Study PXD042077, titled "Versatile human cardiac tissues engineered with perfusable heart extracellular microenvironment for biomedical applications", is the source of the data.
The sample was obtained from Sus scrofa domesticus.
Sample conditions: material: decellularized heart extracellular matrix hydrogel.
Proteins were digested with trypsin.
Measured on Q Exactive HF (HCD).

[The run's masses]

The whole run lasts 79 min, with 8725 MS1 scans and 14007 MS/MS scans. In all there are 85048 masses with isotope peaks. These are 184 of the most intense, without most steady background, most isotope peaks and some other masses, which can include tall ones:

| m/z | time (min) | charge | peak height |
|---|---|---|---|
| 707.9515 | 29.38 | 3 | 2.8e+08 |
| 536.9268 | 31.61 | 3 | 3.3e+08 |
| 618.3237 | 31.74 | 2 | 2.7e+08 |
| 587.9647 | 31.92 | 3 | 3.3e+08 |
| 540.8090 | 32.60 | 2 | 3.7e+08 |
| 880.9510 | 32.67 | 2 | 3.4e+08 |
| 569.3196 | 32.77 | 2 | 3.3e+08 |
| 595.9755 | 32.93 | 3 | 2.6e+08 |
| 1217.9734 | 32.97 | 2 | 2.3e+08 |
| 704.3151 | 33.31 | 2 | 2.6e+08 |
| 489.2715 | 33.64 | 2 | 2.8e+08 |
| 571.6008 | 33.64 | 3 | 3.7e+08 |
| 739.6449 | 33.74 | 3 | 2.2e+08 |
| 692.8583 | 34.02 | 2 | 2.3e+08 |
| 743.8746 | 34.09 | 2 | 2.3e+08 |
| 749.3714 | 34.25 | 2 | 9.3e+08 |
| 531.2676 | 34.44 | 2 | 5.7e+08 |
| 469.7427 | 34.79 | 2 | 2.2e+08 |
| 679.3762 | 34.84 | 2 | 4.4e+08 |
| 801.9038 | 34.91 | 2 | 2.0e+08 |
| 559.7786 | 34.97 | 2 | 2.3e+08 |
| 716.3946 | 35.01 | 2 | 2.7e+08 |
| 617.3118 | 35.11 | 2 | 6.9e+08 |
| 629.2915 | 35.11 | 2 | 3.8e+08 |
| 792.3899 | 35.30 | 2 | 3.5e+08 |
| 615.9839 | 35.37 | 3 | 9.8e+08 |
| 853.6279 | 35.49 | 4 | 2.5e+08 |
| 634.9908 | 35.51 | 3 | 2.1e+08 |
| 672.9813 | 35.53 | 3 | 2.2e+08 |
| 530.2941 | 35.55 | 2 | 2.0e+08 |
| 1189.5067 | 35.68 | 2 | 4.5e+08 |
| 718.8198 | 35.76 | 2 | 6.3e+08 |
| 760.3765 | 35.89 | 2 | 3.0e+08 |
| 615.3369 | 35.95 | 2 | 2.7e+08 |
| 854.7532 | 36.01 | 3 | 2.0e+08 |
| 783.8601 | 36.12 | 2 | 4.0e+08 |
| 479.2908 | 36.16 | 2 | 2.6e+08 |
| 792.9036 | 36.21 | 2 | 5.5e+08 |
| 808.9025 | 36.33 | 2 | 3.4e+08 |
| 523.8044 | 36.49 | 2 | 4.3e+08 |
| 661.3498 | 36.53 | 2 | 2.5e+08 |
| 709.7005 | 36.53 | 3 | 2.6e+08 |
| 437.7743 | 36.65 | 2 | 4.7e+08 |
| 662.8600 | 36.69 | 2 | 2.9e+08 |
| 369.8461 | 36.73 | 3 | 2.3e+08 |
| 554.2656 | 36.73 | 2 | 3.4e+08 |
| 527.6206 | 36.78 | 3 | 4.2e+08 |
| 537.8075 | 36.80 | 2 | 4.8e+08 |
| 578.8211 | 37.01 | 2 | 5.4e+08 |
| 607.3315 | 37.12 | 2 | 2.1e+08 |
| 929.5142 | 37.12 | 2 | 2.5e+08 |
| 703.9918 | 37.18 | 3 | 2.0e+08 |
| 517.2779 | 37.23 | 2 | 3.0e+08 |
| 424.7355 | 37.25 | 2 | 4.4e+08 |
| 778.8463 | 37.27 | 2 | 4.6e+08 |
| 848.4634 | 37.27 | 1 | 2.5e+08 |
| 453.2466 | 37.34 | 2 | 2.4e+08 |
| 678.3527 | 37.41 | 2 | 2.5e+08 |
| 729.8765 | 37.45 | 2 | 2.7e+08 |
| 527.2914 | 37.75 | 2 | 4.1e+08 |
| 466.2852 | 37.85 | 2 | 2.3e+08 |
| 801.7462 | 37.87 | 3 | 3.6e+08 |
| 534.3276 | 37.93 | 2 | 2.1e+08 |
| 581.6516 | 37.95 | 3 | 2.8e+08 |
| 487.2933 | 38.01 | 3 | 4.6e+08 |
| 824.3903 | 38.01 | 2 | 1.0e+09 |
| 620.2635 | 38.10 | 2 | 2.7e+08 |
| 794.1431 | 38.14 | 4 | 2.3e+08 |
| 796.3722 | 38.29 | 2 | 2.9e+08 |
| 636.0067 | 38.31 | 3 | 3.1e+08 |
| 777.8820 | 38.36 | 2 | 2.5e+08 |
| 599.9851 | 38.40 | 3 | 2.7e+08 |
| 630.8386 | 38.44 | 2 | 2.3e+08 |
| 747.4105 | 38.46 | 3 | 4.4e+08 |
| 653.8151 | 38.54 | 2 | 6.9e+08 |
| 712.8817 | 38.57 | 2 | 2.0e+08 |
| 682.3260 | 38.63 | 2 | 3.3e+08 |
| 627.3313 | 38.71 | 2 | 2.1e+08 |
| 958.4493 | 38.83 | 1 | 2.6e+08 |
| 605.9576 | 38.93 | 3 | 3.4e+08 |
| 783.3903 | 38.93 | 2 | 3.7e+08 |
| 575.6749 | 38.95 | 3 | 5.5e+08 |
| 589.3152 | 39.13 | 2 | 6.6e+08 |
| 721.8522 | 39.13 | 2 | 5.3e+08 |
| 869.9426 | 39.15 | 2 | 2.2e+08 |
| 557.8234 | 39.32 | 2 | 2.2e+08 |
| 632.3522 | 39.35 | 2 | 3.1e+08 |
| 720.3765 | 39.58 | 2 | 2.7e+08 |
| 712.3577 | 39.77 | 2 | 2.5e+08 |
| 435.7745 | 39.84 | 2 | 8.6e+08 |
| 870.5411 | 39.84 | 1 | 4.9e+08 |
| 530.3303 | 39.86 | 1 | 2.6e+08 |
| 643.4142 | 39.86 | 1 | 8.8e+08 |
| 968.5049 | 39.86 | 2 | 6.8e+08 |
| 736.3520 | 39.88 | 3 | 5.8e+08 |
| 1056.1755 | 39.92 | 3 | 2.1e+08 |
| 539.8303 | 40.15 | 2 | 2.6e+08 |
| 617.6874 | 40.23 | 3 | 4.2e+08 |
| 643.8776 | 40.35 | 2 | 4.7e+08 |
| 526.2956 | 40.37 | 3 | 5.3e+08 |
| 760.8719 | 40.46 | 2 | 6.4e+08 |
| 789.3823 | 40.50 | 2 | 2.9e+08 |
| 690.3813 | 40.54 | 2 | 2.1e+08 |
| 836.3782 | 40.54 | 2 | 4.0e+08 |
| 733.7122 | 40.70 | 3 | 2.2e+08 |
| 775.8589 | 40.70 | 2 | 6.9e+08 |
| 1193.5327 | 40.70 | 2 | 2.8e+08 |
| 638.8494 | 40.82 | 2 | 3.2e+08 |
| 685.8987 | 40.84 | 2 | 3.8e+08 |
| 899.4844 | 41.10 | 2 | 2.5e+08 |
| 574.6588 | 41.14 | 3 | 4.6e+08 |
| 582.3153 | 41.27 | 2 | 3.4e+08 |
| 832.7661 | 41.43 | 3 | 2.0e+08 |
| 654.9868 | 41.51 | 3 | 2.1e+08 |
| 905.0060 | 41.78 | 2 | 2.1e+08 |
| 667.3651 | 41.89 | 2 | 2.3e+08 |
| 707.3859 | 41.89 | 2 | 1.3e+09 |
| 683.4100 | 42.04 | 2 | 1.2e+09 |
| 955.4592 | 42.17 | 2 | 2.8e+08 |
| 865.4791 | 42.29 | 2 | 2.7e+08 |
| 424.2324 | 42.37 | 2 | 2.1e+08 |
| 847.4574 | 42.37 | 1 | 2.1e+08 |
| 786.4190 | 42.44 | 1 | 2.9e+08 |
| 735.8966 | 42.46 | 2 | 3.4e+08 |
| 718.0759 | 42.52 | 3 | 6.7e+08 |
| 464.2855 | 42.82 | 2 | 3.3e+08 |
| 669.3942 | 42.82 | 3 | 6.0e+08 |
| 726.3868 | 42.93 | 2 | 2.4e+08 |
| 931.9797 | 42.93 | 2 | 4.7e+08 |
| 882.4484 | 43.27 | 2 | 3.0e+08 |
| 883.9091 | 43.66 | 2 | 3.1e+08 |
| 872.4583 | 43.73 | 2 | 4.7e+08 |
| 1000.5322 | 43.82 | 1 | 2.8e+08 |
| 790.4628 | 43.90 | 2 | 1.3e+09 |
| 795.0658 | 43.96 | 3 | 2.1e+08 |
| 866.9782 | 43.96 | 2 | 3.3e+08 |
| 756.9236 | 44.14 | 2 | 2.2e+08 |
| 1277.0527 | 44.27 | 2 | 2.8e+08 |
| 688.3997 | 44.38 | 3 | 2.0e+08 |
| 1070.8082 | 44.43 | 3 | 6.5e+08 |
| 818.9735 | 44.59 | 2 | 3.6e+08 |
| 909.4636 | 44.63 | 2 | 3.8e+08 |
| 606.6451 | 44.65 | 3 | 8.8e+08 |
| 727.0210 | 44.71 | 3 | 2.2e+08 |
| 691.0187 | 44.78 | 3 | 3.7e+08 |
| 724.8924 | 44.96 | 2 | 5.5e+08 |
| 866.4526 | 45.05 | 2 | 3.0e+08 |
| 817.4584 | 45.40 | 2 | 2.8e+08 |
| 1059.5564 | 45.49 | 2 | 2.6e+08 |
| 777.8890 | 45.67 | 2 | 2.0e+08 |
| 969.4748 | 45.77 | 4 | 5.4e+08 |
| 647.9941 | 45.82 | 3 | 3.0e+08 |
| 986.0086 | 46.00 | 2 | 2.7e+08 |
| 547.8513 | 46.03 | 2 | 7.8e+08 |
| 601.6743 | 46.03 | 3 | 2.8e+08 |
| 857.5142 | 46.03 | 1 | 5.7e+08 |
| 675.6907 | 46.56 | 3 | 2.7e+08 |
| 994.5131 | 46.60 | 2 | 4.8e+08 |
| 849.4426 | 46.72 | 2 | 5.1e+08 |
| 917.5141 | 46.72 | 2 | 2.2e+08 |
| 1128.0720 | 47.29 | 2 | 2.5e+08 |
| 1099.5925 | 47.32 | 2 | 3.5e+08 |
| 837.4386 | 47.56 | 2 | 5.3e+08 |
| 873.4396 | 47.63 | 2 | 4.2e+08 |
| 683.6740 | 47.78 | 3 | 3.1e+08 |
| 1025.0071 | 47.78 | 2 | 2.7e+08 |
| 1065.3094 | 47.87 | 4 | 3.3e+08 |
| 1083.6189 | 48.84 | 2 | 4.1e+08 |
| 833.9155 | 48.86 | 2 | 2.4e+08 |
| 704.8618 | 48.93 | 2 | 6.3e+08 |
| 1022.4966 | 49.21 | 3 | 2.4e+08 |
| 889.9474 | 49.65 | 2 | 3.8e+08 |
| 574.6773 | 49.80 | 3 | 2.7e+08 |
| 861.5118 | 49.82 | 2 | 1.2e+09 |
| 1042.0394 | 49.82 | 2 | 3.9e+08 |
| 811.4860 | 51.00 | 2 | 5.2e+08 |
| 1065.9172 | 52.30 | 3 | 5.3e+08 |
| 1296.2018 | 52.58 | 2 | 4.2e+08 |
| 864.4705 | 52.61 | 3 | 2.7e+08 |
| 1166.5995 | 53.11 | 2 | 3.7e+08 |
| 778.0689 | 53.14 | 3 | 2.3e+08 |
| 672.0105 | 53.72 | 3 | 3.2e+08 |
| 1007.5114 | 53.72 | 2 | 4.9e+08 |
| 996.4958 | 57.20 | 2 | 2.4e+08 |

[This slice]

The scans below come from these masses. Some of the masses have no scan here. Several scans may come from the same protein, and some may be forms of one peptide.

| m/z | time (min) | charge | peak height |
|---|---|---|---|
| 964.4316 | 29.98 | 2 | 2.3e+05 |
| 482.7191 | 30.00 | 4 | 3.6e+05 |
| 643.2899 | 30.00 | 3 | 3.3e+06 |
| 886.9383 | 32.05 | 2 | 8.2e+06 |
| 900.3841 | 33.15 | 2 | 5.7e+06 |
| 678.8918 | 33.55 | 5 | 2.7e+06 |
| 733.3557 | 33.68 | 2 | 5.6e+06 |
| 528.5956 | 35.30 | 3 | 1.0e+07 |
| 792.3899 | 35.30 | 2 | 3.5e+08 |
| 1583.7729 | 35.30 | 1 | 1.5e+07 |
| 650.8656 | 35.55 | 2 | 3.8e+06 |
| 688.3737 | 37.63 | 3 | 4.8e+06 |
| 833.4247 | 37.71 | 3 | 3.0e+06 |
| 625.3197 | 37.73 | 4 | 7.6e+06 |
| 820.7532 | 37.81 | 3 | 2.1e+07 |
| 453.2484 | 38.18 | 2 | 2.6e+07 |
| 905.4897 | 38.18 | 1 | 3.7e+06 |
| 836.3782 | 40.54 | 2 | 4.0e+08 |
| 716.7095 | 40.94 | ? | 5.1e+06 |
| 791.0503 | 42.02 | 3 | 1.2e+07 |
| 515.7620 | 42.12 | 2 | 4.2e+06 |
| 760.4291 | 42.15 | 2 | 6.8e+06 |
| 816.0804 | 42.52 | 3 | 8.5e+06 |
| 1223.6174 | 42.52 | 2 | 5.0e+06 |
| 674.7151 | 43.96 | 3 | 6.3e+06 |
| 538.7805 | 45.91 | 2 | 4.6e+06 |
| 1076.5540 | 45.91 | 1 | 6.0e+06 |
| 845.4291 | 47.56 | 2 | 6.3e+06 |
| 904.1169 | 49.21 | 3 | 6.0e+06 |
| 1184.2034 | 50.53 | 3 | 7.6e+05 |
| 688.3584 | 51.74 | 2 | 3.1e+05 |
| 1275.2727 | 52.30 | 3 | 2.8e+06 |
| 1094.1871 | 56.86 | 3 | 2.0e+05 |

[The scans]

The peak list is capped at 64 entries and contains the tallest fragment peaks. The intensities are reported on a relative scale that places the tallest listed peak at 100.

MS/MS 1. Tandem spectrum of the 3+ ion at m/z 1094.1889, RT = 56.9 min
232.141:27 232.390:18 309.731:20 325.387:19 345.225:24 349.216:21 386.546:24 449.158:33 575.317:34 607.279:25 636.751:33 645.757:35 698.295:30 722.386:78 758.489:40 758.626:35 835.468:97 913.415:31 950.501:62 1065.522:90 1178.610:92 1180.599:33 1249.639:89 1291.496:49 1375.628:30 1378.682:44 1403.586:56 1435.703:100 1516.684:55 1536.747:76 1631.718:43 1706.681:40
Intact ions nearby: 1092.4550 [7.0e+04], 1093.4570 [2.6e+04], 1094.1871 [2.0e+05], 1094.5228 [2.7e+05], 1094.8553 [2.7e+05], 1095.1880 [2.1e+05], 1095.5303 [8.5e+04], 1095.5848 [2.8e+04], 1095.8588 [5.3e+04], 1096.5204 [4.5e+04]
Match: AEVSDDRGEDDTILDLTGEALDDIFTELGR
Probability: 0.99
Also possible: nothing close
Source protein: Myomesin-3 (MYOM3, A0A4X1VWS4)
Assigned peaks:
232.141: y2
345.225: y3
575.317: y5
722.386: y6
835.468: y7
950.501: y8
1065.522: y9
1178.610: y10
1249.639: y11
1378.682: y12
1435.703: y13
1536.747: y14
645.757: b12^2
1403.586: b13
1516.684: b14
1631.718: b15
636.751: b12-H2O^2

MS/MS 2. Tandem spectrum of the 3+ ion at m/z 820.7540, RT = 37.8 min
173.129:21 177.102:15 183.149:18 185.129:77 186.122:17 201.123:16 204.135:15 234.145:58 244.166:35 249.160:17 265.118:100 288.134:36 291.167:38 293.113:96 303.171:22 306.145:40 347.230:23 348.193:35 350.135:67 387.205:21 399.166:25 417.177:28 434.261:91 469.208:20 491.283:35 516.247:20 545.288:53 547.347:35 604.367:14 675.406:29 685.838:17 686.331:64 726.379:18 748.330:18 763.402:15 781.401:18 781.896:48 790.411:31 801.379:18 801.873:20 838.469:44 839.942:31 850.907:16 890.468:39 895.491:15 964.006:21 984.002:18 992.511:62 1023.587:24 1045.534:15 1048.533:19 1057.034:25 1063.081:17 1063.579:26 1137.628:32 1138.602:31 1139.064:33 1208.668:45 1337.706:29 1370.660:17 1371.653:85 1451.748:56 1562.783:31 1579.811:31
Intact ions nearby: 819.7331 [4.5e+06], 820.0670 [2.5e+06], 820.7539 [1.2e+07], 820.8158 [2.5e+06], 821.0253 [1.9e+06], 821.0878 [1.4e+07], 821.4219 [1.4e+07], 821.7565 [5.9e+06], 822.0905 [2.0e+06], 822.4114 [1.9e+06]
Match: AIYEGFTVQNEANK[Carbamidomethyl]YQISLSK
Probability: 0.75
Also possible: nothing close
Source protein: Fibrinogen beta chain (A0A480TMT6), if the peptide is right
Assigned peaks:
234.145: y2
347.230: y3
434.261: y4
547.347: y5
675.406: y6
838.469: y7
1023.587: y8
1137.628: y9
1208.668: y10
1337.706: y11
1451.748: y12
726.379: y12^2
1579.811: y13
790.411: y13^2
839.942: y14^2
890.468: y15^2
964.006: y16^2
992.511: y17^2
1057.034: y18^2
185.129: b2
348.193: b3
1562.783: y13-NH3
781.401: y13-H2O^2
781.896: y13-NH3^2
984.002: y17-NH3^2
516.247: b5-H2O
173.129: internal-TV-CO
201.123: internal-TV
265.118: internal-YE-CO
288.134: internal-GFT-H2O
293.113: internal-YE
306.145: internal-GFT
350.135: internal-YEG

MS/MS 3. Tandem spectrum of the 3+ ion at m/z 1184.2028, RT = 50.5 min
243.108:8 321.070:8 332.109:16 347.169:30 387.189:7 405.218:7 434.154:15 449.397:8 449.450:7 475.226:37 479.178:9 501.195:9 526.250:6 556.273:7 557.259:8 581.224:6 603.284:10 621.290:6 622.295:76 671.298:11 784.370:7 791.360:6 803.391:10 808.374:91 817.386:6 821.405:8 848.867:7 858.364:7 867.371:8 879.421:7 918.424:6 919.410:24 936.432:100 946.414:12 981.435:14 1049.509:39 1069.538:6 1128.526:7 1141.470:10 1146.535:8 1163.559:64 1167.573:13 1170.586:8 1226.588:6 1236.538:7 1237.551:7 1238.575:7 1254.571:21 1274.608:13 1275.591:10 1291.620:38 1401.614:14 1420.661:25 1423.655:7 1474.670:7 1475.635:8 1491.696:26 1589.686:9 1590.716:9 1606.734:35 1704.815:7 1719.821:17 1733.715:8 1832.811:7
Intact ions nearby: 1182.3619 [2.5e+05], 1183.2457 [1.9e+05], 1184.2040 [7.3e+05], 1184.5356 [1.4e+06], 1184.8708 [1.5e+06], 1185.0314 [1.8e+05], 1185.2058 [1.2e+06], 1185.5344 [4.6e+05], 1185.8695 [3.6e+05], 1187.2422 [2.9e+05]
Match: EKESFSLC[Carbamidomethyl]C[Carbamidomethyl]LFSEDVLDAEQNIQWFQDGR
Probability: 0.99
Also possible: nothing close
Source protein: Myomesin-3 (MYOM3, A0A4X1VWS4)
Assigned peaks:
347.169: y3
475.226: y4
622.295: y5
808.374: y6
936.432: y7
1049.509: y8
1163.559: y9
1291.620: y10
1420.661: y11
1491.696: y12
1606.734: y13
1719.821: y14
387.189: b3
621.290: b5
821.405: b7
981.435: b8
1141.470: b9
1401.614: b11
918.424: y7-H2O
919.410: y7-NH3
1146.535: y9-NH3
1274.608: y10-NH3
1474.670: y12-NH3
1589.686: y13-NH3
603.284: b5-H2O
803.391: b7-H2O
1236.538: b10-H2O
243.108: internal-QN
321.070: internal-C[Carbamidomethyl]C[Carbamidomethyl]
332.109: internal-SED
434.154: internal-LC[Carbamidomethyl]C[Carbamidomethyl]
479.178: internal-FSED
581.224: internal-C[Carbamidomethyl]C[Carbamidomethyl]LF
1237.551: b10-H2O M+1

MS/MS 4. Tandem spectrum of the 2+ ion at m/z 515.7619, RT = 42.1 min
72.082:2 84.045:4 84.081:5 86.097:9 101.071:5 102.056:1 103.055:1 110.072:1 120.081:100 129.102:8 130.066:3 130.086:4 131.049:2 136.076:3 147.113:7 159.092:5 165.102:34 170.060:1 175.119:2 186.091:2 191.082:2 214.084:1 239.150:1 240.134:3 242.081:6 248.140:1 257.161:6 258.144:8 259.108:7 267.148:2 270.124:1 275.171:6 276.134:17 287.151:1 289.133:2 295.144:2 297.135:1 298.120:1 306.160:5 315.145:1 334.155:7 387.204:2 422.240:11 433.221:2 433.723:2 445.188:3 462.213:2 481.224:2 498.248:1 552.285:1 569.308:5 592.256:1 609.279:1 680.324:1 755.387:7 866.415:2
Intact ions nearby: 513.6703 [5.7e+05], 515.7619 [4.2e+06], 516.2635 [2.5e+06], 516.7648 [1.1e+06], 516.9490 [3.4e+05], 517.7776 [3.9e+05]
Match: FQWFFQK
Probability: 0.99
Also possible: nothing close
Source protein: Myomesin-3 (MYOM3, A0A4X1VWS4)
Assigned peaks:
147.113: y1
275.171: y2
422.240: y3
569.308: y4
755.387: y5
276.134: b2
462.213: b3
609.279: b4
129.102: y1-H2O
130.086: y1-NH3
257.161: y2-H2O
258.144: y2-NH3
552.285: y4-NH3
259.108: b2-NH3
445.188: b3-NH3
592.256: b4-NH3
248.140: a2
267.148: internal-FF-CO
287.151: internal-QW-CO
295.144: internal-FF
306.160: internal-WF-CO
315.145: internal-QW
334.155: internal-WF
481.224: internal-WFF
84.045: immonium Q-NH3
84.081: immonium K-NH3
101.071: immonium Q
120.081: immonium F
159.092: immonium W

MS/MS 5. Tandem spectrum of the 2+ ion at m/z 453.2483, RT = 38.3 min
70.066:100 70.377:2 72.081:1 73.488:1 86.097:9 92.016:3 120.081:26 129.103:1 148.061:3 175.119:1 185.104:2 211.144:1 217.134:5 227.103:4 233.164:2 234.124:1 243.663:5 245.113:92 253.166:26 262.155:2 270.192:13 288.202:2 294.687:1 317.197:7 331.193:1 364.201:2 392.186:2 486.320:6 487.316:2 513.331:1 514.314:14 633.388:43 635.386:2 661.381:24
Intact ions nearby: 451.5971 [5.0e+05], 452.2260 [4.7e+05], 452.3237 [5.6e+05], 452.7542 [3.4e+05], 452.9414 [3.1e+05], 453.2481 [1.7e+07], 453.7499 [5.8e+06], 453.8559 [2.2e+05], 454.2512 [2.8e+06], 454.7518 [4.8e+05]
Match: IRPFFPE
Probability: 0.90
Also possible: nothing close
Source protein: Fibrinogen beta chain (A0A480TMT6)
Assigned peaks:
148.061: y1
245.113: y2
392.186: y3
270.192: b2
514.314: b4
661.381: b5
331.193: b5^2
227.103: y2-H2O
253.166: b2-NH3
486.320: a4
633.388: a5
70.066: immonium P
86.097: immonium L/I
120.081: immonium F

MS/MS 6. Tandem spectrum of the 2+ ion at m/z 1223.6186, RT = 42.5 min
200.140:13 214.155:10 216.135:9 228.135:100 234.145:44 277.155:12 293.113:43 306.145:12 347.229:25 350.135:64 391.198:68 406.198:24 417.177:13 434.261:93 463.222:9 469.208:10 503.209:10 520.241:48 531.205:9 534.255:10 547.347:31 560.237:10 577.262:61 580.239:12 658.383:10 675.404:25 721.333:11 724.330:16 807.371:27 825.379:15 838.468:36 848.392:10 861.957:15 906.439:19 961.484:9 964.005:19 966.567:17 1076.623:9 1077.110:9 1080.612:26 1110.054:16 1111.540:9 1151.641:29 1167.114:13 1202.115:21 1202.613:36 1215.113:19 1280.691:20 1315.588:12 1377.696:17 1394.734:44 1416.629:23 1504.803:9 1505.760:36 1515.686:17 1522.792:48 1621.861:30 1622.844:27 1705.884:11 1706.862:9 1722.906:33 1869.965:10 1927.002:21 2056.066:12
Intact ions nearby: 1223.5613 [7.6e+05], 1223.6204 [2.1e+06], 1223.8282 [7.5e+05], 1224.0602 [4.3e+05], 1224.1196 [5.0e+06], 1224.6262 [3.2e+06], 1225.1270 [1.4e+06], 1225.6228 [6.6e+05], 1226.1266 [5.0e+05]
Match: [Carbamyl]-AIYEGFTVQNEANKYQISLSK
Probability: 0.90
Also possible: nothing close
Source protein: Fibrinogen beta chain (A0A480TMT6)
Assigned peaks:
234.145: y2
347.229: y3
434.261: y4
547.347: y5
675.404: y6
838.468: y7
966.567: y8
1080.612: y9
1151.641: y10
1280.691: y11
1394.734: y12
1522.792: y13
1621.861: y14
1722.906: y15
861.957: y15^2
1869.965: y16
1927.002: y17
964.005: y17^2
1110.054: y19^2
228.135: b2
391.198: b3
520.241: b4
577.262: b5
724.330: b6
825.379: b7
216.135: y2-H2O
658.383: y6-NH3
1377.696: y12-NH3
1505.760: y13-NH3
1705.884: y15-NH3
807.371: b7-H2O
906.439: b8-H2O
200.140: a2
1215.113: p-NH3^2
277.155: internal-IY
293.113: internal-YE
306.145: internal-GFT
350.135: internal-YEG
406.198: internal-IYE
463.222: internal-IYEG

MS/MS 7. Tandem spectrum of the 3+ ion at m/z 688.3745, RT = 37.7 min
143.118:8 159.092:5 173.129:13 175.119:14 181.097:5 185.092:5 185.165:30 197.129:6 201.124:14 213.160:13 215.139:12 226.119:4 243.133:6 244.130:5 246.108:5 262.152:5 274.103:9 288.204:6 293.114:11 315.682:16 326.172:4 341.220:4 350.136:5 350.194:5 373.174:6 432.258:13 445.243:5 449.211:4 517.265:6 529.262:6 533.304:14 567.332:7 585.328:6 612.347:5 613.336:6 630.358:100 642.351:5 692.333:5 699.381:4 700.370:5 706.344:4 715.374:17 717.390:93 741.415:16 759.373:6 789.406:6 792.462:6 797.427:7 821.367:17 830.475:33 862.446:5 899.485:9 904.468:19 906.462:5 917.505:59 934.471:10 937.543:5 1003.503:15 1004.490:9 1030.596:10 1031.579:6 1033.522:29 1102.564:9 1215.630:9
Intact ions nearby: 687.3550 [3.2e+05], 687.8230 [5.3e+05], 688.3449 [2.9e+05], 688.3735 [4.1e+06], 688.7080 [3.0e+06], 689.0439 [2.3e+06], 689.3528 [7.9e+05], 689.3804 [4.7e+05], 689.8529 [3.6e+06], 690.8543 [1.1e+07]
Match: VIDKEGVYEISLSPTGISR
Probability: 0.99
Also possible: nothing close
Source protein: Alpha-ketoglutarate-dependent dioxygenase alkB homolog 3 (A0A480SMH5)
Assigned peaks:
175.119: y1
262.152: y2
432.258: y4
533.304: y5
630.358: y6
315.682: y6^2
717.390: y7
830.475: y8
917.505: y9
1030.596: y10
213.160: b2
585.328: b5
642.351: b6
741.415: b7
1033.522: b9
517.265: b9^2
612.347: y6-H2O
613.336: y6-NH3
699.381: y7-H2O
700.370: y7-NH3
350.194: y7-H2O^2
1215.630: b11-H2O
185.165: a2
173.129: internal-IS-CO
185.092: internal-SP
201.124: internal-IS
215.139: internal-EI-CO
243.133: internal-EI
244.130: internal-DK
293.114: internal-YE
373.174: internal-DKE

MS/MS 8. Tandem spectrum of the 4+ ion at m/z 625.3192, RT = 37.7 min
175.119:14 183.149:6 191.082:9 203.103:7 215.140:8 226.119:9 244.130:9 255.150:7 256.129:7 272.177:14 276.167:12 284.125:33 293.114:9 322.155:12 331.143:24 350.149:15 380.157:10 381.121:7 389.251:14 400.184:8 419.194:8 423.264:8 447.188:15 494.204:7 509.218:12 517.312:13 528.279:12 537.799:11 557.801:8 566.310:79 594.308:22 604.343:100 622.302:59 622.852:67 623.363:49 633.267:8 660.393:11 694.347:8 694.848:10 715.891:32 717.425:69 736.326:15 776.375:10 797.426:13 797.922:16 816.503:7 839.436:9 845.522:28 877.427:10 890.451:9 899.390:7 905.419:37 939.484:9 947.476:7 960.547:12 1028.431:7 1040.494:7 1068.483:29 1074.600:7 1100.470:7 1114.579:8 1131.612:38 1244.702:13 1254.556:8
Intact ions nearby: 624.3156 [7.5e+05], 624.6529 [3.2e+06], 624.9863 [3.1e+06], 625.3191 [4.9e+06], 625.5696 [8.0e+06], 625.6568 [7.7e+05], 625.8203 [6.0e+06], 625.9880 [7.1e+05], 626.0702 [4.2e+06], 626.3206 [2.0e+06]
Match: KYC[Carbamidomethyl]GIPGEYWLGNDKISQLTR
Probability: 0.99
Also possible: nothing close
Source protein: Fibrinogen beta chain (A0A480TMT6)
Assigned peaks:
175.119: y1
276.167: y2
389.251: y3
517.312: y4
604.343: y5
717.425: y6
845.522: y7
423.264: y7^2
960.547: y8
1074.600: y9
537.799: y9^2
1131.612: y10
566.310: y10^2
1244.702: y11
622.852: y11^2
715.891: y12^2
797.426: y13^2
890.451: y15^2
509.218: b4
622.302: b5
776.375: b7
905.419: b8
1068.483: b9
1254.556: b10
1114.579: y10-NH3
557.801: y10-NH3^2
594.308: a5
877.427: a8
1040.494: a9
215.140: internal-LT
244.130: internal-DK
284.125: internal-PGE
293.114: internal-EY
322.155: internal-YW-CO
331.143: internal-C[Carbamidomethyl]GI
350.149: internal-YW
381.121: internal-YC[Carbamidomethyl]G
400.184: internal-LGND
447.188: internal-PGEY
494.204: internal-YC[Carbamidomethyl]GI
633.267: internal-PGEYW
797.922: y13^2 M+1
Further peaks fit a co-eluting peptide: RTEEGYYEAITAVELK, charge 3, m/z 624.65; its peaks: y6 660.393, b6 736.326, b7 899.390, b8 1028.431

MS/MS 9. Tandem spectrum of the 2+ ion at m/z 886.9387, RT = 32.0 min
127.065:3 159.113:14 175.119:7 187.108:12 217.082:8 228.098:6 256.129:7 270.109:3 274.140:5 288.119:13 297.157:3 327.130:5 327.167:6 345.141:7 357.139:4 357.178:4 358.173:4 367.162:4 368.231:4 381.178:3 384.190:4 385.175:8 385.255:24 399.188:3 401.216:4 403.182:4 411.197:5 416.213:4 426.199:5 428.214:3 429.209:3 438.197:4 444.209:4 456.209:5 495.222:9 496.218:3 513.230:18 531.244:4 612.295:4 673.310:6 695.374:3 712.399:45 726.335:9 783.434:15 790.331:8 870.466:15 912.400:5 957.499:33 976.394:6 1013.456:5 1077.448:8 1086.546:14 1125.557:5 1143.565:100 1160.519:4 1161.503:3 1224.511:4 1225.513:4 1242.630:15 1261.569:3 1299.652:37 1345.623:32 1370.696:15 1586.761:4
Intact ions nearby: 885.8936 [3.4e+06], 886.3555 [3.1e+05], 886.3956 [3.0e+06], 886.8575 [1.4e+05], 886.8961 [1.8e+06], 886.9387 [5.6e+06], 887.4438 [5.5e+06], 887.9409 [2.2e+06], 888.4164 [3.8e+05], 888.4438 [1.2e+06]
Match: SVSEAGVGESSAPTEPIR
Probability: 0.99
Also possible: nothing close
Source protein: Myomesin-3 (MYOM3, A0A4X1VWS4)
Assigned peaks:
175.119: y1
385.255: y3
712.399: y6
783.434: y7
870.466: y8
957.499: y9
1086.546: y10
1143.565: y11
1242.630: y12
1299.652: y13
1370.696: y14
1586.761: y16
187.108: b2
274.140: b3
403.182: b4
531.244: b6
368.231: y3-NH3
695.374: y6-NH3
1125.557: y11-H2O
256.129: b3-H2O
385.175: b4-H2O
456.209: b5-H2O
513.230: b6-H2O
612.295: b7-H2O
159.113: a2
217.082: internal-SE
270.109: internal-SEA-H2O
288.119: internal-SEA
345.141: internal-SEAG
357.178: internal-EAGV
399.188: internal-APTE
Further peaks fit a co-eluting peptide: ASSVTTFTGEPNM[Oxidation]C[Carbamidomethyl]PR, charge 2, m/z 885.90; its peaks: y6 790.331, y8 976.394, y9 1077.448, y10 1224.511

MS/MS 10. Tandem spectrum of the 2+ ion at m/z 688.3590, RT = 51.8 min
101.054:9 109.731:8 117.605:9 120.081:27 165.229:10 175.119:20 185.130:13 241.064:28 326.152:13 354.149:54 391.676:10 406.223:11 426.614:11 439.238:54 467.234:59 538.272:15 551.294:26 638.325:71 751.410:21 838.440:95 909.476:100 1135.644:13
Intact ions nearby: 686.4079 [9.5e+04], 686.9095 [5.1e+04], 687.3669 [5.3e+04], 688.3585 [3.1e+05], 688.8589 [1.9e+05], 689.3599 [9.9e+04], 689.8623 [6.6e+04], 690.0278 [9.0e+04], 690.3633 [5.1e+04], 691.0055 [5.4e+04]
Match: C[Pyro-carbamidomethyl]PIIASLSFGATR
Probability: 0.75
Also possible: nothing close
Source protein: Alpha-ketoglutarate-dependent dioxygenase alkB homolog 3 (A0A480SMH5), if the peptide is right
Assigned peaks:
175.119: y1
551.294: y5
638.325: y6
751.410: y7
838.440: y8
909.476: y9
1135.644: y11
241.064: b2
354.149: b3
467.234: b4
538.272: b5
326.152: a3
439.238: a4
185.130: internal-IA
120.081: immonium F

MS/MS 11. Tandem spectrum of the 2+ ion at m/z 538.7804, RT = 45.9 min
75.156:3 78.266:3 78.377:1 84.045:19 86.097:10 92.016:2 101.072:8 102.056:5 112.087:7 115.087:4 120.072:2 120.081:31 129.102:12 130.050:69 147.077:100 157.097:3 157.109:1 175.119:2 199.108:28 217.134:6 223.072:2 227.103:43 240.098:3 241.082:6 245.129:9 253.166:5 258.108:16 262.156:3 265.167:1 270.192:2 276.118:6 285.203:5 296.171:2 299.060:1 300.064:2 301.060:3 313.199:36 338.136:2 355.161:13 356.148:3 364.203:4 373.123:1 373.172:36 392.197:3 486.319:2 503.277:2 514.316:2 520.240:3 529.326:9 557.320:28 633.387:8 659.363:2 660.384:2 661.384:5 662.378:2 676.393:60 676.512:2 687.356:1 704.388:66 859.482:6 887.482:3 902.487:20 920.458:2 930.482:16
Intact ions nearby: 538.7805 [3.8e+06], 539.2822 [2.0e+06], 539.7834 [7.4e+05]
Match: [Carbamyl]-IRPFFPEQ
Probability: 0.85
Also possible: nothing close
Source protein: Fibrinogen beta chain (A0A480TMT6)
Assigned peaks:
147.077: y1
276.118: y2
373.172: y3
520.240: y4
920.458: y7
157.097: b1
313.199: b2
557.320: b4
704.388: b5
930.482: b7
130.050: y1-NH3
258.108: y2-H2O
355.161: y3-H2O
356.148: y3-NH3
296.171: b2-NH3
687.356: b5-NH3
129.102: a1
285.203: a2
529.326: a4
676.393: a5
902.487: a7
199.108: internal-PE-CO
217.134: internal-PF-CO
227.103: internal-PE
245.129: internal-PF
392.197: internal-PFF
84.045: immonium E-H2O
86.097: immonium L/I
101.072: immonium Q
102.056: immonium E
112.087: immonium R-NH3
120.081: immonium F

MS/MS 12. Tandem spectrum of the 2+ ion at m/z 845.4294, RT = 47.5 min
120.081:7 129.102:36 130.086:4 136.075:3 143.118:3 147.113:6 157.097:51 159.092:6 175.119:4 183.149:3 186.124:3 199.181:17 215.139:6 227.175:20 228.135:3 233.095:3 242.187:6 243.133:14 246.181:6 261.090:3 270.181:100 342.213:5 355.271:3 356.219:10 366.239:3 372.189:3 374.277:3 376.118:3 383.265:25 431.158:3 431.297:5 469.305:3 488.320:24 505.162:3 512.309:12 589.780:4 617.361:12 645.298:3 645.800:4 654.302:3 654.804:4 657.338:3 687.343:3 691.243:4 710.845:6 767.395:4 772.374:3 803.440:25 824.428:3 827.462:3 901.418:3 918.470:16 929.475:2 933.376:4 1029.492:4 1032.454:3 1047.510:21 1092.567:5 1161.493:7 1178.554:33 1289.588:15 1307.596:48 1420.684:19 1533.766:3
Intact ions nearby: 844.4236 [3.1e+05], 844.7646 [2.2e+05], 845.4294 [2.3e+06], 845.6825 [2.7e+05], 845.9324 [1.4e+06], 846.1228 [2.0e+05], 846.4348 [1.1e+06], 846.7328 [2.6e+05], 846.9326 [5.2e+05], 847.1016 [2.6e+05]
Match: [Carbamyl]-LLIEMEDWEGGKVK
Probability: 0.85
Also possible: nothing close
Source protein: Fibrinogen beta chain (A0A480TMT6)
Assigned peaks:
147.113: y1
246.181: y2
374.277: y3
431.297: y4
488.320: y5
617.361: y6
803.440: y7
918.470: y8
1047.510: y9
1178.554: y10
589.780: y10^2
1307.596: y11
654.302: y11^2
1420.684: y12
710.845: y12^2
1533.766: y13
157.097: b1
270.181: b2
383.265: b3
512.309: b4
772.374: b13^2
130.086: y1-NH3
1029.492: y9-H2O
1289.588: y11-H2O
645.298: y11-H2O^2
129.102: a1
242.187: a2
355.271: a3
186.124: internal-GK
199.181: internal-LI-CO
215.139: internal-IE-CO
227.175: internal-LI
233.095: internal-EM-CO
243.133: internal-IE
261.090: internal-EM
342.213: internal-GGKV
356.219: internal-LIE
372.189: internal-EGGK
376.118: internal-MED
431.158: internal-EDW
505.162: internal-EMED
159.092: immonium W
645.800: y11-H2O^2 M+1
654.804: y11^2 M+1

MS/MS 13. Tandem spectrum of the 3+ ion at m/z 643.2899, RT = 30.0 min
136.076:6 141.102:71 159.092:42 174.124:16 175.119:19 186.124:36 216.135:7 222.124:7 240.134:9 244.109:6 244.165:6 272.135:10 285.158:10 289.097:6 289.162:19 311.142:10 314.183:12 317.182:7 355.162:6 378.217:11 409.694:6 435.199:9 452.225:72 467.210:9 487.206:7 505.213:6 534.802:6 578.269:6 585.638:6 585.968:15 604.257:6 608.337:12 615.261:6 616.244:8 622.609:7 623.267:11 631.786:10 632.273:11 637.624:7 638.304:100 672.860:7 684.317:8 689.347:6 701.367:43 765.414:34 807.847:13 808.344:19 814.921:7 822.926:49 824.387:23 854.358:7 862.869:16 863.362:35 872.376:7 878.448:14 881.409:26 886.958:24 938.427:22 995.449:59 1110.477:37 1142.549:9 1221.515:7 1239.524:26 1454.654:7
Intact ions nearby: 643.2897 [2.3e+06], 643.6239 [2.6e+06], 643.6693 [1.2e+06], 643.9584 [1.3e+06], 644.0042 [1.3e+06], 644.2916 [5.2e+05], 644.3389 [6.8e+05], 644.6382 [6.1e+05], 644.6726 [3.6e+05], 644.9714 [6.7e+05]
Match: [Carbamidomethyl]-KQC[Carbamidomethyl]SKEDGGGWWYNR
Probability: 0.85
Also possible: nothing close
Source protein: Fibrinogen beta chain (A0A480TMT6)
Assigned peaks:
175.119: y1
289.162: y2
452.225: y3
638.304: y4
824.387: y5
881.409: y6
938.427: y7
995.449: y8
1110.477: y9
1239.524: y10
684.317: y11^2
1454.654: y12
807.847: y13^2
186.124: b1
314.183: b2
689.347: b5
409.694: b6^2
467.210: b7^2
272.135: y2-NH3
435.199: y3-NH3
311.142: y4-NH3^2
1221.515: y10-H2O
862.869: y14-H2O^2
863.362: y14-NH3^2
487.206: b8-NH3^2
216.135: internal-SK
244.109: internal-GW
289.097: internal-QC[Carbamidomethyl]
136.076: immonium Y
159.092: immonium W
808.344: y13^2 M+1

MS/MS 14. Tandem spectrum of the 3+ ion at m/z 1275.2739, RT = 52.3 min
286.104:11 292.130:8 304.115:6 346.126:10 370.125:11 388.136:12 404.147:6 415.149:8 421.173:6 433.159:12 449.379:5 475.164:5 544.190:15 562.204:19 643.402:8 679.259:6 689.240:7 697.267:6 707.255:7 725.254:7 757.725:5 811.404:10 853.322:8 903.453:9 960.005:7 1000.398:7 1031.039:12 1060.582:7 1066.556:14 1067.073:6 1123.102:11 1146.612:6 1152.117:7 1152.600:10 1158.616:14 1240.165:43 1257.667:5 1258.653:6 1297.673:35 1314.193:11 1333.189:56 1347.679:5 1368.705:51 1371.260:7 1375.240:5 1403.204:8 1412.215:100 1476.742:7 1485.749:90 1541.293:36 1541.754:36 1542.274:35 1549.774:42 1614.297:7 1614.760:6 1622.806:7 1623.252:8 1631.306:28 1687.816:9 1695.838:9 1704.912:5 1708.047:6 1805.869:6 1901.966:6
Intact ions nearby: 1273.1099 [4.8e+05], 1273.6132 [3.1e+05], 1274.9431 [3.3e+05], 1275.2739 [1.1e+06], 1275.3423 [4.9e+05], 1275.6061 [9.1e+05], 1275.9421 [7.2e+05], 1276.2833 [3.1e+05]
Match: SSEEEYQFSAADYALAAALALTASSETSWEAQLRR isolated at M+1
Probability: 0.99
Also possible: nothing close
Source protein: Myomesin-3 (MYOM3, A0A4X1VWS4)
Assigned peaks:
643.402: y5
1146.612: y9
811.404: y14^2
903.453: y16^2
960.005: y17^2
1031.039: y19^2
1066.556: y20^2
1123.102: y21^2
1158.616: y22^2
1240.165: y23^2
1297.673: y24^2
1333.189: y25^2
1368.705: y26^2
1412.215: y27^2
1485.749: y28^2
1549.774: y29^2
1631.306: y30^2
1695.838: y31^2
304.115: b3
433.159: b4
562.204: b5
725.254: b6
853.322: b7
1000.398: b8
1901.966: y17-NH3
1403.204: y27-H2O^2
1476.742: y28-H2O^2
1541.293: y29-NH3^2
1622.806: y30-NH3^2
286.104: b3-H2O
415.149: b4-H2O
544.190: b5-H2O
707.255: b6-H2O
697.267: a6
292.130: internal-YQ
346.126: internal-SEE
370.125: internal-EEE-H2O
388.136: internal-EEE
421.173: internal-EYQ

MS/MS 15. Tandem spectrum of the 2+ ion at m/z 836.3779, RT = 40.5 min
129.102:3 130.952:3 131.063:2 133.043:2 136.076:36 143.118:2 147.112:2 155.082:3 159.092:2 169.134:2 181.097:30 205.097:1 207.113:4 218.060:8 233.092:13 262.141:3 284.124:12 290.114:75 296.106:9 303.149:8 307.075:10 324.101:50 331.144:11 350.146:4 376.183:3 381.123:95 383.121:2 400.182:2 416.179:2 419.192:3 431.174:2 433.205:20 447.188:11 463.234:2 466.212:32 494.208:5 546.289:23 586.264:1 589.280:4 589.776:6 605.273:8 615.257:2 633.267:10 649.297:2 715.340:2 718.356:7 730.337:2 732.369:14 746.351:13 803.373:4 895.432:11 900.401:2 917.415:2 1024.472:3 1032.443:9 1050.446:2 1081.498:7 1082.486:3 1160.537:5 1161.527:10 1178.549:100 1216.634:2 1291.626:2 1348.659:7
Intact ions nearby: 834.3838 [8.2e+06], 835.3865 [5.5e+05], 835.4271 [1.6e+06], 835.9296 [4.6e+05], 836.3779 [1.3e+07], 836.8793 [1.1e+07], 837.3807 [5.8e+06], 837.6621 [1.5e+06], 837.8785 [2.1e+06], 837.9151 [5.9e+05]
Match: YC[Carbamidomethyl]GIPGEYWLGNDK
Probability: 0.99
Also possible: nothing close
Source protein: Fibrinogen beta chain (A0A480TMT6)
Assigned peaks:
147.112: y1
262.141: y2
376.183: y3
433.205: y4
546.289: y5
732.369: y6
895.432: y7
1024.472: y8
1081.498: y9
1178.549: y10
589.776: y10^2
1291.626: y11
1348.659: y12
324.101: b2
381.123: b3
494.208: b4
129.102: y1-H2O
416.179: y4-NH3
715.340: y6-NH3
1160.537: y10-H2O
1161.527: y10-NH3
296.106: a2
466.212: a4
155.082: internal-PG
218.060: internal-C[Carbamidomethyl]G
284.124: internal-PGE
331.144: internal-C[Carbamidomethyl]GI
400.182: internal-LGND
447.188: internal-PGEY
463.234: internal-YWL
633.267: internal-PGEYW
746.351: internal-PGEYWL
133.043: immonium C(cam)
136.076: immonium Y
159.092: immonium W

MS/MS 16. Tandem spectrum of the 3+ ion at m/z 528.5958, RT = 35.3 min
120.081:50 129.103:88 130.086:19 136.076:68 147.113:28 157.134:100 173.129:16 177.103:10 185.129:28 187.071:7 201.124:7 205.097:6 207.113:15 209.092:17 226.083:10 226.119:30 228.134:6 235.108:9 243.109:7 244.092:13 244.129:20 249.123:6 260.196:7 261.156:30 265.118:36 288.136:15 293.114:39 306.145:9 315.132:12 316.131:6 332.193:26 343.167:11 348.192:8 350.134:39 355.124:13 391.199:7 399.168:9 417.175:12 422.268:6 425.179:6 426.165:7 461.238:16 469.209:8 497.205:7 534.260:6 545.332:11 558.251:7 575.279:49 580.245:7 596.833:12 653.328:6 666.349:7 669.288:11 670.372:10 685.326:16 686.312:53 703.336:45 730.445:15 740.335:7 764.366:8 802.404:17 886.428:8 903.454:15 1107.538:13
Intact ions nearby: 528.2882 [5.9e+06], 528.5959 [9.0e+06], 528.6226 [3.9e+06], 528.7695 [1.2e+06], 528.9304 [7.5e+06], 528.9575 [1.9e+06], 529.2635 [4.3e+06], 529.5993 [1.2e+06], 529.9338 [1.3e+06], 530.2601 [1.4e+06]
Match: AIYEGFTVQNEANK
Probability: 0.99
Also possible: nothing close
Source protein: Fibrinogen beta chain (A0A480TMT6)
Assigned peaks:
147.113: y1
261.156: y2
332.193: y3
461.238: y4
575.279: y5
703.336: y6
802.404: y7
903.454: y8
1107.538: y10
185.129: b2
348.192: b3
534.260: b5
129.103: y1-H2O
130.086: y1-NH3
244.129: y2-NH3
558.251: y5-NH3
685.326: y6-H2O
686.312: y6-NH3
343.167: y6-H2O^2
886.428: y8-NH3
764.366: b7-H2O
157.134: a2
173.129: internal-TV-CO
177.103: internal-GF-CO
187.071: internal-EG
201.124: internal-TV
205.097: internal-GF
226.083: internal-NE-H2O
228.134: internal-VQ
243.109: internal-QN
244.092: internal-NE
249.123: internal-FT
265.118: internal-YE-CO
288.136: internal-GFT-H2O
293.114: internal-YE
306.145: internal-GFT
315.132: internal-NEA
350.134: internal-YEG
497.205: internal-YEGF
120.081: immonium F
136.076: immonium Y

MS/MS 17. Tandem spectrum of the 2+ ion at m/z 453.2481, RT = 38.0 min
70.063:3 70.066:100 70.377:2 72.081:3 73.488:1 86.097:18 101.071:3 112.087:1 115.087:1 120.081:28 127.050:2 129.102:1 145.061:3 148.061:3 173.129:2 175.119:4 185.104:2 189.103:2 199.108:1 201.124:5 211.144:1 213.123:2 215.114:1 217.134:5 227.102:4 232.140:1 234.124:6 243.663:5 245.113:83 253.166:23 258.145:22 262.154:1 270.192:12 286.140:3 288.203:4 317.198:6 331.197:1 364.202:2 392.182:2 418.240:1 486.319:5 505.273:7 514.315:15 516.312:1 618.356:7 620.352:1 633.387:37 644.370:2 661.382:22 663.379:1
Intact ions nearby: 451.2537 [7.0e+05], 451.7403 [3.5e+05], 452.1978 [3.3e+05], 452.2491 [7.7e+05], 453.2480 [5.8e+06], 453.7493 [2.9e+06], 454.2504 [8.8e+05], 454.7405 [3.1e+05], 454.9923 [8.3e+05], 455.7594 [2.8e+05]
Same precursor as scan 5 and at about the same time. Shared peaks include that scan's b2, b4, b5, b5^2, y1, y2 and y3.
Match: IRPFFPE
Probability: 0.85
Also possible: nothing close
Source protein: Fibrinogen beta chain (A0A480TMT6)
Assigned peaks:
148.061: y1
245.113: y2
392.182: y3
270.192: b2
514.315: b4
661.382: b5
331.197: b5^2
227.102: y2-H2O
253.166: b2-NH3
486.319: a4
633.387: a5
70.066: immonium P
86.097: immonium L/I
112.087: immonium R-NH3
120.081: immonium F

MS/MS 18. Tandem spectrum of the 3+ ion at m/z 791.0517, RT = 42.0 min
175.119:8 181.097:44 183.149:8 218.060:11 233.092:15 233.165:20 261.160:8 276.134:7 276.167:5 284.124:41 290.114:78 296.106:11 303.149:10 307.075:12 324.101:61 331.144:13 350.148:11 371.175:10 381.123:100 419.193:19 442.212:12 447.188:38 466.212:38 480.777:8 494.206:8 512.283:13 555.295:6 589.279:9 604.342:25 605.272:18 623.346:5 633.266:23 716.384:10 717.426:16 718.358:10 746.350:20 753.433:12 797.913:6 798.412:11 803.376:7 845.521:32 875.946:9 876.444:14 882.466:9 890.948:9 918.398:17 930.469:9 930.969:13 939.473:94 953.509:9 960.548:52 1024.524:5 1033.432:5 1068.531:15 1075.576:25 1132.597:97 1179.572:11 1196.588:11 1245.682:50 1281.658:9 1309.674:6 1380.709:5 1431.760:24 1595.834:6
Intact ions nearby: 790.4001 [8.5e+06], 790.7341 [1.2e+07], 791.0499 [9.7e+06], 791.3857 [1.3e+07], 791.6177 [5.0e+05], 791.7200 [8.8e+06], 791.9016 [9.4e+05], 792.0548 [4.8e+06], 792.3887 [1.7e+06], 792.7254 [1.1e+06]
Against scan 8, this peptide measures about 127.11 Da lighter. Shared peaks include scan 8's y1, y2, y5, y6, y7 and y8.
Match: YC[Carbamidomethyl]GIPGEYWLGN[Deamidated]DKISQLTR
Probability: 0.99
Also possible: nothing close
Source protein: Fibrinogen beta chain (A0A480TMT6)
Assigned peaks:
175.119: y1
276.167: y2
604.342: y5
717.426: y6
845.521: y7
960.548: y8
480.777: y8^2
1075.576: y9
1132.597: y10
1245.682: y11
623.346: y11^2
1431.760: y12
716.384: y12^2
797.913: y13^2
890.948: y15^2
939.473: y16^2
1024.524: y18^2
324.101: b2
381.123: b3
494.206: b4
930.469: y16-H2O^2
930.969: y16-NH3^2
296.106: a2
466.212: a4
218.060: internal-C[Carbamidomethyl]G
284.124: internal-PGE
331.144: internal-C[Carbamidomethyl]GI
350.148: internal-YW
447.188: internal-PGEY
633.266: internal-PGEYW
746.350: internal-PGEYWL
798.412: y13^2 M+1

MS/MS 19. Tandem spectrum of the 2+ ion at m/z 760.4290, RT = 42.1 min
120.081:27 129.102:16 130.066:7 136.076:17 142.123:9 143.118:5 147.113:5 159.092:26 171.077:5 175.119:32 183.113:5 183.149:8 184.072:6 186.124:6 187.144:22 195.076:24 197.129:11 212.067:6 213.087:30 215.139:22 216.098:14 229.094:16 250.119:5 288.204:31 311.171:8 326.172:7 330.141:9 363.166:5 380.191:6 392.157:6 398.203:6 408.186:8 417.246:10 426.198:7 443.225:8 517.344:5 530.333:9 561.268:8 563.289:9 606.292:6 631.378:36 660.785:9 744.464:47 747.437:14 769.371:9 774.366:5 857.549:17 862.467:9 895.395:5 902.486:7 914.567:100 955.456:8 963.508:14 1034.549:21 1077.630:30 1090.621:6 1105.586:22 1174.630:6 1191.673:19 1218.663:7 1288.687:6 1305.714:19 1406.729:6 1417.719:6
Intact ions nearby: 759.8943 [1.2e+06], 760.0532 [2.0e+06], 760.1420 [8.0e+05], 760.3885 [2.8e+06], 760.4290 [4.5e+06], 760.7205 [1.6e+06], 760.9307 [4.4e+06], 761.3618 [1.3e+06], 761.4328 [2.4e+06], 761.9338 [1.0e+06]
Match: ITNNYGLLTLEIR
Probability: 0.99
Also possible: nothing close
Source protein: Myomesin-3 (MYOM3, A0A4X1VWS4)
Assigned peaks:
175.119: y1
288.204: y2
417.246: y3
530.333: y4
631.378: y5
744.464: y6
857.549: y7
914.567: y8
1077.630: y9
1191.673: y10
1305.714: y11
215.139: b2
443.225: b4
606.292: b5
1288.687: y11-NH3
197.129: b2-H2O
311.171: b3-H2O
426.198: b4-NH3
187.144: a2
216.098: internal-TN
229.094: internal-NN
330.141: internal-TNN
392.157: internal-NNY
136.076: immonium Y

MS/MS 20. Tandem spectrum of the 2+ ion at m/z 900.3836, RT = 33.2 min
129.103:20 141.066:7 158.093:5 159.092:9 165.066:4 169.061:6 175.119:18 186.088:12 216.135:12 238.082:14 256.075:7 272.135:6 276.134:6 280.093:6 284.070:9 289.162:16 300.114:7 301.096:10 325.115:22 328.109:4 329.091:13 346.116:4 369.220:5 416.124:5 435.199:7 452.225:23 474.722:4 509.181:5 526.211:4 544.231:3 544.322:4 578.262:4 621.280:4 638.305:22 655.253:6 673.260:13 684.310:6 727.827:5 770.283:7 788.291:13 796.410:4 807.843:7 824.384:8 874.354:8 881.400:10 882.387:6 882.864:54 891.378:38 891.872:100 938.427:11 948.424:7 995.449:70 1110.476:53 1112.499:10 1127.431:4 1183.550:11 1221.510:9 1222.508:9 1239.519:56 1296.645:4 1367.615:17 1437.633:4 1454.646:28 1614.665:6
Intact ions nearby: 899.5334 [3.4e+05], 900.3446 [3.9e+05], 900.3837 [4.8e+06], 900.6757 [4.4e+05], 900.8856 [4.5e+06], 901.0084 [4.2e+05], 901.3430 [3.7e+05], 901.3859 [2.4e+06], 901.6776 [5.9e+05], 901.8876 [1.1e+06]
Match: [Carbamidomethyl]-QC[Carbamidomethyl]SKEDGGGWWYNR
Probability: 0.30
Also possible: nothing close
Source protein: Fibrinogen beta chain (A0A480TMT6), if the peptide is right
Assigned peaks:
175.119: y1
289.162: y2
452.225: y3
638.305: y4
824.384: y5
881.400: y6
938.427: y7
995.449: y8
1110.476: y9
1239.519: y10
1367.615: y11
684.310: y11^2
1454.646: y12
727.827: y12^2
1614.665: y13
807.843: y13^2
186.088: b1
346.116: b2
272.135: y2-NH3
435.199: y3-NH3
621.280: y4-NH3
1221.510: y10-H2O
328.109: b2-H2O
329.091: b2-NH3
416.124: b3-NH3
673.260: b5-NH3
788.291: b6-NH3
158.093: a1
891.378: p-H2O^2
891.872: p-NH3^2
216.135: internal-SK
159.092: immonium W
1222.508: y10-H2O M+1

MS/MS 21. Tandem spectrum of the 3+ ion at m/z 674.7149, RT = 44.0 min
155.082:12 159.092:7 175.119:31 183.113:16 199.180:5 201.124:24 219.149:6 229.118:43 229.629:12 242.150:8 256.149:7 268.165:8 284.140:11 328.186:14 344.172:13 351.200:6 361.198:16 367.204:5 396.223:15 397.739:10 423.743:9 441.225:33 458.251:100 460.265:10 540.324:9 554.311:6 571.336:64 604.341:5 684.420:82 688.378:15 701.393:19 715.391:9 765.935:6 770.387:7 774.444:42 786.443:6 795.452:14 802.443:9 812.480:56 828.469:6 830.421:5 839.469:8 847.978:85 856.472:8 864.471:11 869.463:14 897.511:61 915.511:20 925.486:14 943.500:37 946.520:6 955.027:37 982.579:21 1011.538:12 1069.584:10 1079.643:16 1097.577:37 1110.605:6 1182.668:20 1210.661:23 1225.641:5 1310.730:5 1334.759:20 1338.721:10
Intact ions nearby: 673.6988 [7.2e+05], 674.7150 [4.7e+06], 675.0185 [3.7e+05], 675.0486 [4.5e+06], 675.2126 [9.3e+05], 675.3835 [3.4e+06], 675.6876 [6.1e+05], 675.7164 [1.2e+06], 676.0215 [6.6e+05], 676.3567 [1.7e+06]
Match: LDVFGRPASPGLQLLPWR
Probability: 0.99
Also possible: nothing close
Source protein: SH3 domain-containing protein (A0A8D0TUW5)
Assigned peaks:
175.119: y1
361.198: y2
458.251: y3
229.629: y3^2
571.336: y4
684.420: y5
812.480: y6
982.579: y8
1079.643: y9
540.324: y9^2
1334.759: y12
774.444: y14^2
847.978: y15^2
897.511: y16^2
955.027: y17^2
229.118: b2
328.186: b3
688.378: b6
856.472: b8
943.500: b9
1097.577: b11
1210.661: b12
1338.721: b13
344.172: y2-NH3
441.225: y3-NH3
554.311: y4-NH3
795.452: y6-NH3
765.935: y14-NH3^2
839.469: y15-NH3^2
946.520: y17-NH3^2
925.486: b9-H2O
915.511: b17-H2O^2
201.124: a2
828.469: a8
1069.584: a11
1182.668: a12
1310.730: a13
155.082: internal-PG
242.150: internal-LQ
268.165: internal-PGL
284.140: internal-PW
396.223: internal-PGLQ
460.265: internal-VFGR
159.092: immonium W

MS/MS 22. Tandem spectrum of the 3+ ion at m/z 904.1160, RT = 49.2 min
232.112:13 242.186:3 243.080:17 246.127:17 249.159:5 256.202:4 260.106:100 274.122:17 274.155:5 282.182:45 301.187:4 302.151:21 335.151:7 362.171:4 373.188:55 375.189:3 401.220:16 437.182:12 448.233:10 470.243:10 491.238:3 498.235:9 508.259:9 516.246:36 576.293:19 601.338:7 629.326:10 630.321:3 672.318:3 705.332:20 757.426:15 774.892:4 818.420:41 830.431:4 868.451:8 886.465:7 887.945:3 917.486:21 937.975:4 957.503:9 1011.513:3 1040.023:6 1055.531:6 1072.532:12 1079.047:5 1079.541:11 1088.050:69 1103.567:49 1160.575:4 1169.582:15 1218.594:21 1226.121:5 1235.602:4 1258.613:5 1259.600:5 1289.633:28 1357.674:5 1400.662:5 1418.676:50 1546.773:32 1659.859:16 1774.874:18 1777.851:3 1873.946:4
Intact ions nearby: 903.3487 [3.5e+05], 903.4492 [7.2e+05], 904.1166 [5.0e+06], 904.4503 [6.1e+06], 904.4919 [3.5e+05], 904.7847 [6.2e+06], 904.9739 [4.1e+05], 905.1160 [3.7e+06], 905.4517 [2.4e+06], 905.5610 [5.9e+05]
Match: VC[Carbamidomethyl]LYPGFVDLKEADWVLEQLC[Carbamidomethyl]R
Probability: 0.99
Also possible: nothing close
Source protein: Alpha-ketoglutarate-dependent dioxygenase alkB homolog 3 (A0A480SMH5)
Assigned peaks:
335.151: y2
448.233: y3
576.293: y4
705.332: y5
818.420: y6
917.486: y7
1103.567: y8
1218.594: y9
1289.633: y10
1418.676: y11
1546.773: y12
1659.859: y13
830.431: y13^2
1774.874: y14
887.945: y14^2
1873.946: y15
1088.050: y18^2
1169.582: y19^2
1226.121: y20^2
260.106: b2
373.188: b3
1400.662: y11-H2O
1079.047: y18-H2O^2
1079.541: y18-NH3^2
1160.575: y19-H2O^2
672.318: b6-H2O
232.112: a2
242.186: internal-LK
246.127: internal-C[Carbamidomethyl]L-CO
274.122: internal-C[Carbamidomethyl]L
302.151: internal-PGF
362.171: internal-FVD
401.220: internal-PGFV
516.246: internal-PGFVD
629.326: internal-PGFVDL

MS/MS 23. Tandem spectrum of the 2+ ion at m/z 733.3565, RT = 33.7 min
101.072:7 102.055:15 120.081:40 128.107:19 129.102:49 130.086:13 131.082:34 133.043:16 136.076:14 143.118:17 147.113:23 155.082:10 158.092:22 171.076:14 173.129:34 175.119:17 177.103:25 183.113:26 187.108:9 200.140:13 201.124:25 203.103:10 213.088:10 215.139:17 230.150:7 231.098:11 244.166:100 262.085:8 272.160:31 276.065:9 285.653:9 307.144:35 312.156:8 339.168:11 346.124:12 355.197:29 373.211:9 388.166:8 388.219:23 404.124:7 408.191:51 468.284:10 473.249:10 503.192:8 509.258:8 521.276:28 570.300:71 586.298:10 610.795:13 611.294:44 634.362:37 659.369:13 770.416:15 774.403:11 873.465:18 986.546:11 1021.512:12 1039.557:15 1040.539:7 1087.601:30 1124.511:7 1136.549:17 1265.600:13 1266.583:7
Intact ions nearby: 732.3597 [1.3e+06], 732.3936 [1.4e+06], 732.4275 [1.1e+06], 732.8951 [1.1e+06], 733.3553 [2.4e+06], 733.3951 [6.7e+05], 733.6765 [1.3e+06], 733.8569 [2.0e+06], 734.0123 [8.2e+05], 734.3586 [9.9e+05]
Match: VTEDC[Carbamidomethyl]QVLLTC[Carbamidomethyl]K
Probability: 0.99
Also possible: nothing close
Source protein: Myomesin-3 (MYOM3, A0A4X1VWS4)
Assigned peaks:
147.113: y1
307.144: y2
408.191: y3
521.276: y4
634.362: y5
1021.512: y8
1136.549: y9
1265.600: y10
201.124: b2
129.102: y1-H2O
130.086: y1-NH3
183.113: b2-H2O
312.156: b3-H2O
173.129: a2
346.124: internal-TED
388.166: internal-C[Carbamidomethyl]QV
404.124: internal-DC[Carbamidomethyl]Q
503.192: internal-DC[Carbamidomethyl]QV
101.072: immonium Q
102.055: immonium E
133.043: immonium C(cam)

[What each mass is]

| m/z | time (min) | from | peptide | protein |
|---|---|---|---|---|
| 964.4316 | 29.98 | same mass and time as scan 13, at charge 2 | [Carbamidomethyl]-KQC[Carbamidomethyl]SKEDGGGWWYNR | Fibrinogen beta chain (A0A480TMT6) |
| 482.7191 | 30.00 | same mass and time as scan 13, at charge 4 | [Carbamidomethyl]-KQC[Carbamidomethyl]SKEDGGGWWYNR | Fibrinogen beta chain (A0A480TMT6) |
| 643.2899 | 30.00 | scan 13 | [Carbamidomethyl]-KQC[Carbamidomethyl]SKEDGGGWWYNR | Fibrinogen beta chain (A0A480TMT6) |
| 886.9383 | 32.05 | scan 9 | SVSEAGVGESSAPTEPIR | MYOM3 |
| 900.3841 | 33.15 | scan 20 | [Carbamidomethyl]-QC[Carbamidomethyl]SKEDGGGWWYNR (only a guess) | Fibrinogen beta chain (A0A480TMT6), if the peptide is right |
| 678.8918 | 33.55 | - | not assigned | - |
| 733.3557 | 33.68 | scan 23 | VTEDC[Carbamidomethyl]QVLLTC[Carbamidomethyl]K | MYOM3 |
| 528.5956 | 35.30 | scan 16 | AIYEGFTVQNEANK | Fibrinogen beta chain (A0A480TMT6) |
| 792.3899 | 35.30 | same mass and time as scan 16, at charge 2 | AIYEGFTVQNEANK | Fibrinogen beta chain (A0A480TMT6) |
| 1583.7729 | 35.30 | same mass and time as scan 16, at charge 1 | AIYEGFTVQNEANK | Fibrinogen beta chain (A0A480TMT6) |
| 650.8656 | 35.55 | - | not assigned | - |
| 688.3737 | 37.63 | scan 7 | VIDKEGVYEISLSPTGISR | Alpha-ketoglutarate-dependent dioxygenase alkB homolog 3 (A0A480SMH5) |
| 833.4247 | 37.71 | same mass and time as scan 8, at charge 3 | KYC[Carbamidomethyl]GIPGEYWLGNDKISQLTR | Fibrinogen beta chain (A0A480TMT6) |
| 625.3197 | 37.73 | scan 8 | KYC[Carbamidomethyl]GIPGEYWLGNDKISQLTR | Fibrinogen beta chain (A0A480TMT6) |
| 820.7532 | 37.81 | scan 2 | AIYEGFTVQNEANK[Carbamidomethyl]YQISLSK (uncertain) | Fibrinogen beta chain (A0A480TMT6), if the peptide is right |
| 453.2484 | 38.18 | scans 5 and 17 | IRPFFPE | Fibrinogen beta chain (A0A480TMT6) |
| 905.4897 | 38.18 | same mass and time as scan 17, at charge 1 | IRPFFPE | Fibrinogen beta chain (A0A480TMT6) |
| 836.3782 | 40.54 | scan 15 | YC[Carbamidomethyl]GIPGEYWLGNDK | Fibrinogen beta chain (A0A480TMT6) |
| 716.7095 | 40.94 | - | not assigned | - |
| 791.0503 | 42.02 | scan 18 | YC[Carbamidomethyl]GIPGEYWLGN[Deamidated]DKISQLTR | Fibrinogen beta chain (A0A480TMT6) |
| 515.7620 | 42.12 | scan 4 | FQWFFQK | MYOM3 |
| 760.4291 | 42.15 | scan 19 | ITNNYGLLTLEIR | MYOM3 |
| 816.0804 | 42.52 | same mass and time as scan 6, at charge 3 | [Carbamyl]-AIYEGFTVQNEANKYQISLSK | Fibrinogen beta chain (A0A480TMT6) |
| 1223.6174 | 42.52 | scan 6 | [Carbamyl]-AIYEGFTVQNEANKYQISLSK | Fibrinogen beta chain (A0A480TMT6) |
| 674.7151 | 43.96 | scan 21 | LDVFGRPASPGLQLLPWR | SH3 domain-containing protein (A0A8D0TUW5) |
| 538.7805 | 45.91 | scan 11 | [Carbamyl]-IRPFFPEQ | Fibrinogen beta chain (A0A480TMT6) |
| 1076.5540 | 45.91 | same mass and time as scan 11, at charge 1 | [Carbamyl]-IRPFFPEQ | Fibrinogen beta chain (A0A480TMT6) |
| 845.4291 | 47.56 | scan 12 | [Carbamyl]-LLIEMEDWEGGKVK | Fibrinogen beta chain (A0A480TMT6) |
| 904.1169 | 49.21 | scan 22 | VC[Carbamidomethyl]LYPGFVDLKEADWVLEQLC[Carbamidomethyl]R | Alpha-ketoglutarate-dependent dioxygenase alkB homolog 3 (A0A480SMH5) |
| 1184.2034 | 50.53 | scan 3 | EKESFSLC[Carbamidomethyl]C[Carbamidomethyl]LFSEDVLDAEQNIQWFQDGR | MYOM3 |
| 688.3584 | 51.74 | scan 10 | C[Pyro-carbamidomethyl]PIIASLSFGATR (uncertain) | Alpha-ketoglutarate-dependent dioxygenase alkB homolog 3 (A0A480SMH5), if the peptide is right |
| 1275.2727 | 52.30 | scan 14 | SSEEEYQFSAADYALAAALALTASSETSWEAQLRR isolated at M+1 | MYOM3 |
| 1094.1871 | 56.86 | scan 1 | AEVSDDRGEDDTILDLTGEALDDIFTELGR | MYOM3 |

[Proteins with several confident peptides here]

- Scans 1, 3, 4, 9, 14, 19 and 23: 7 peptides of Myomesin-3 (MYOM3, A0A4X1VWS4). These scans cover residues 53-87, 206-218, 284-312, 677-694, 1132-1143, 1153-1159 and 1191-1220 of its 1464 residues.
- Scans 5, 6, 8, 11, 12, 13, 15, 16, 17 and 18: 9 peptides of Fibrinogen beta chain (A0A480TMT6). These scans cover residues 318-338, 344-378, 426-440 and 488-495 of its 495 residues. Scans 2 and 20 may belong here too.
- Scans 7 and 22: 2 peptides of Alpha-ketoglutarate-dependent dioxygenase alkB homolog 3 (A0A480SMH5). These scans cover residues 70-110 of its 285 residues. Scan 10 may belong here too.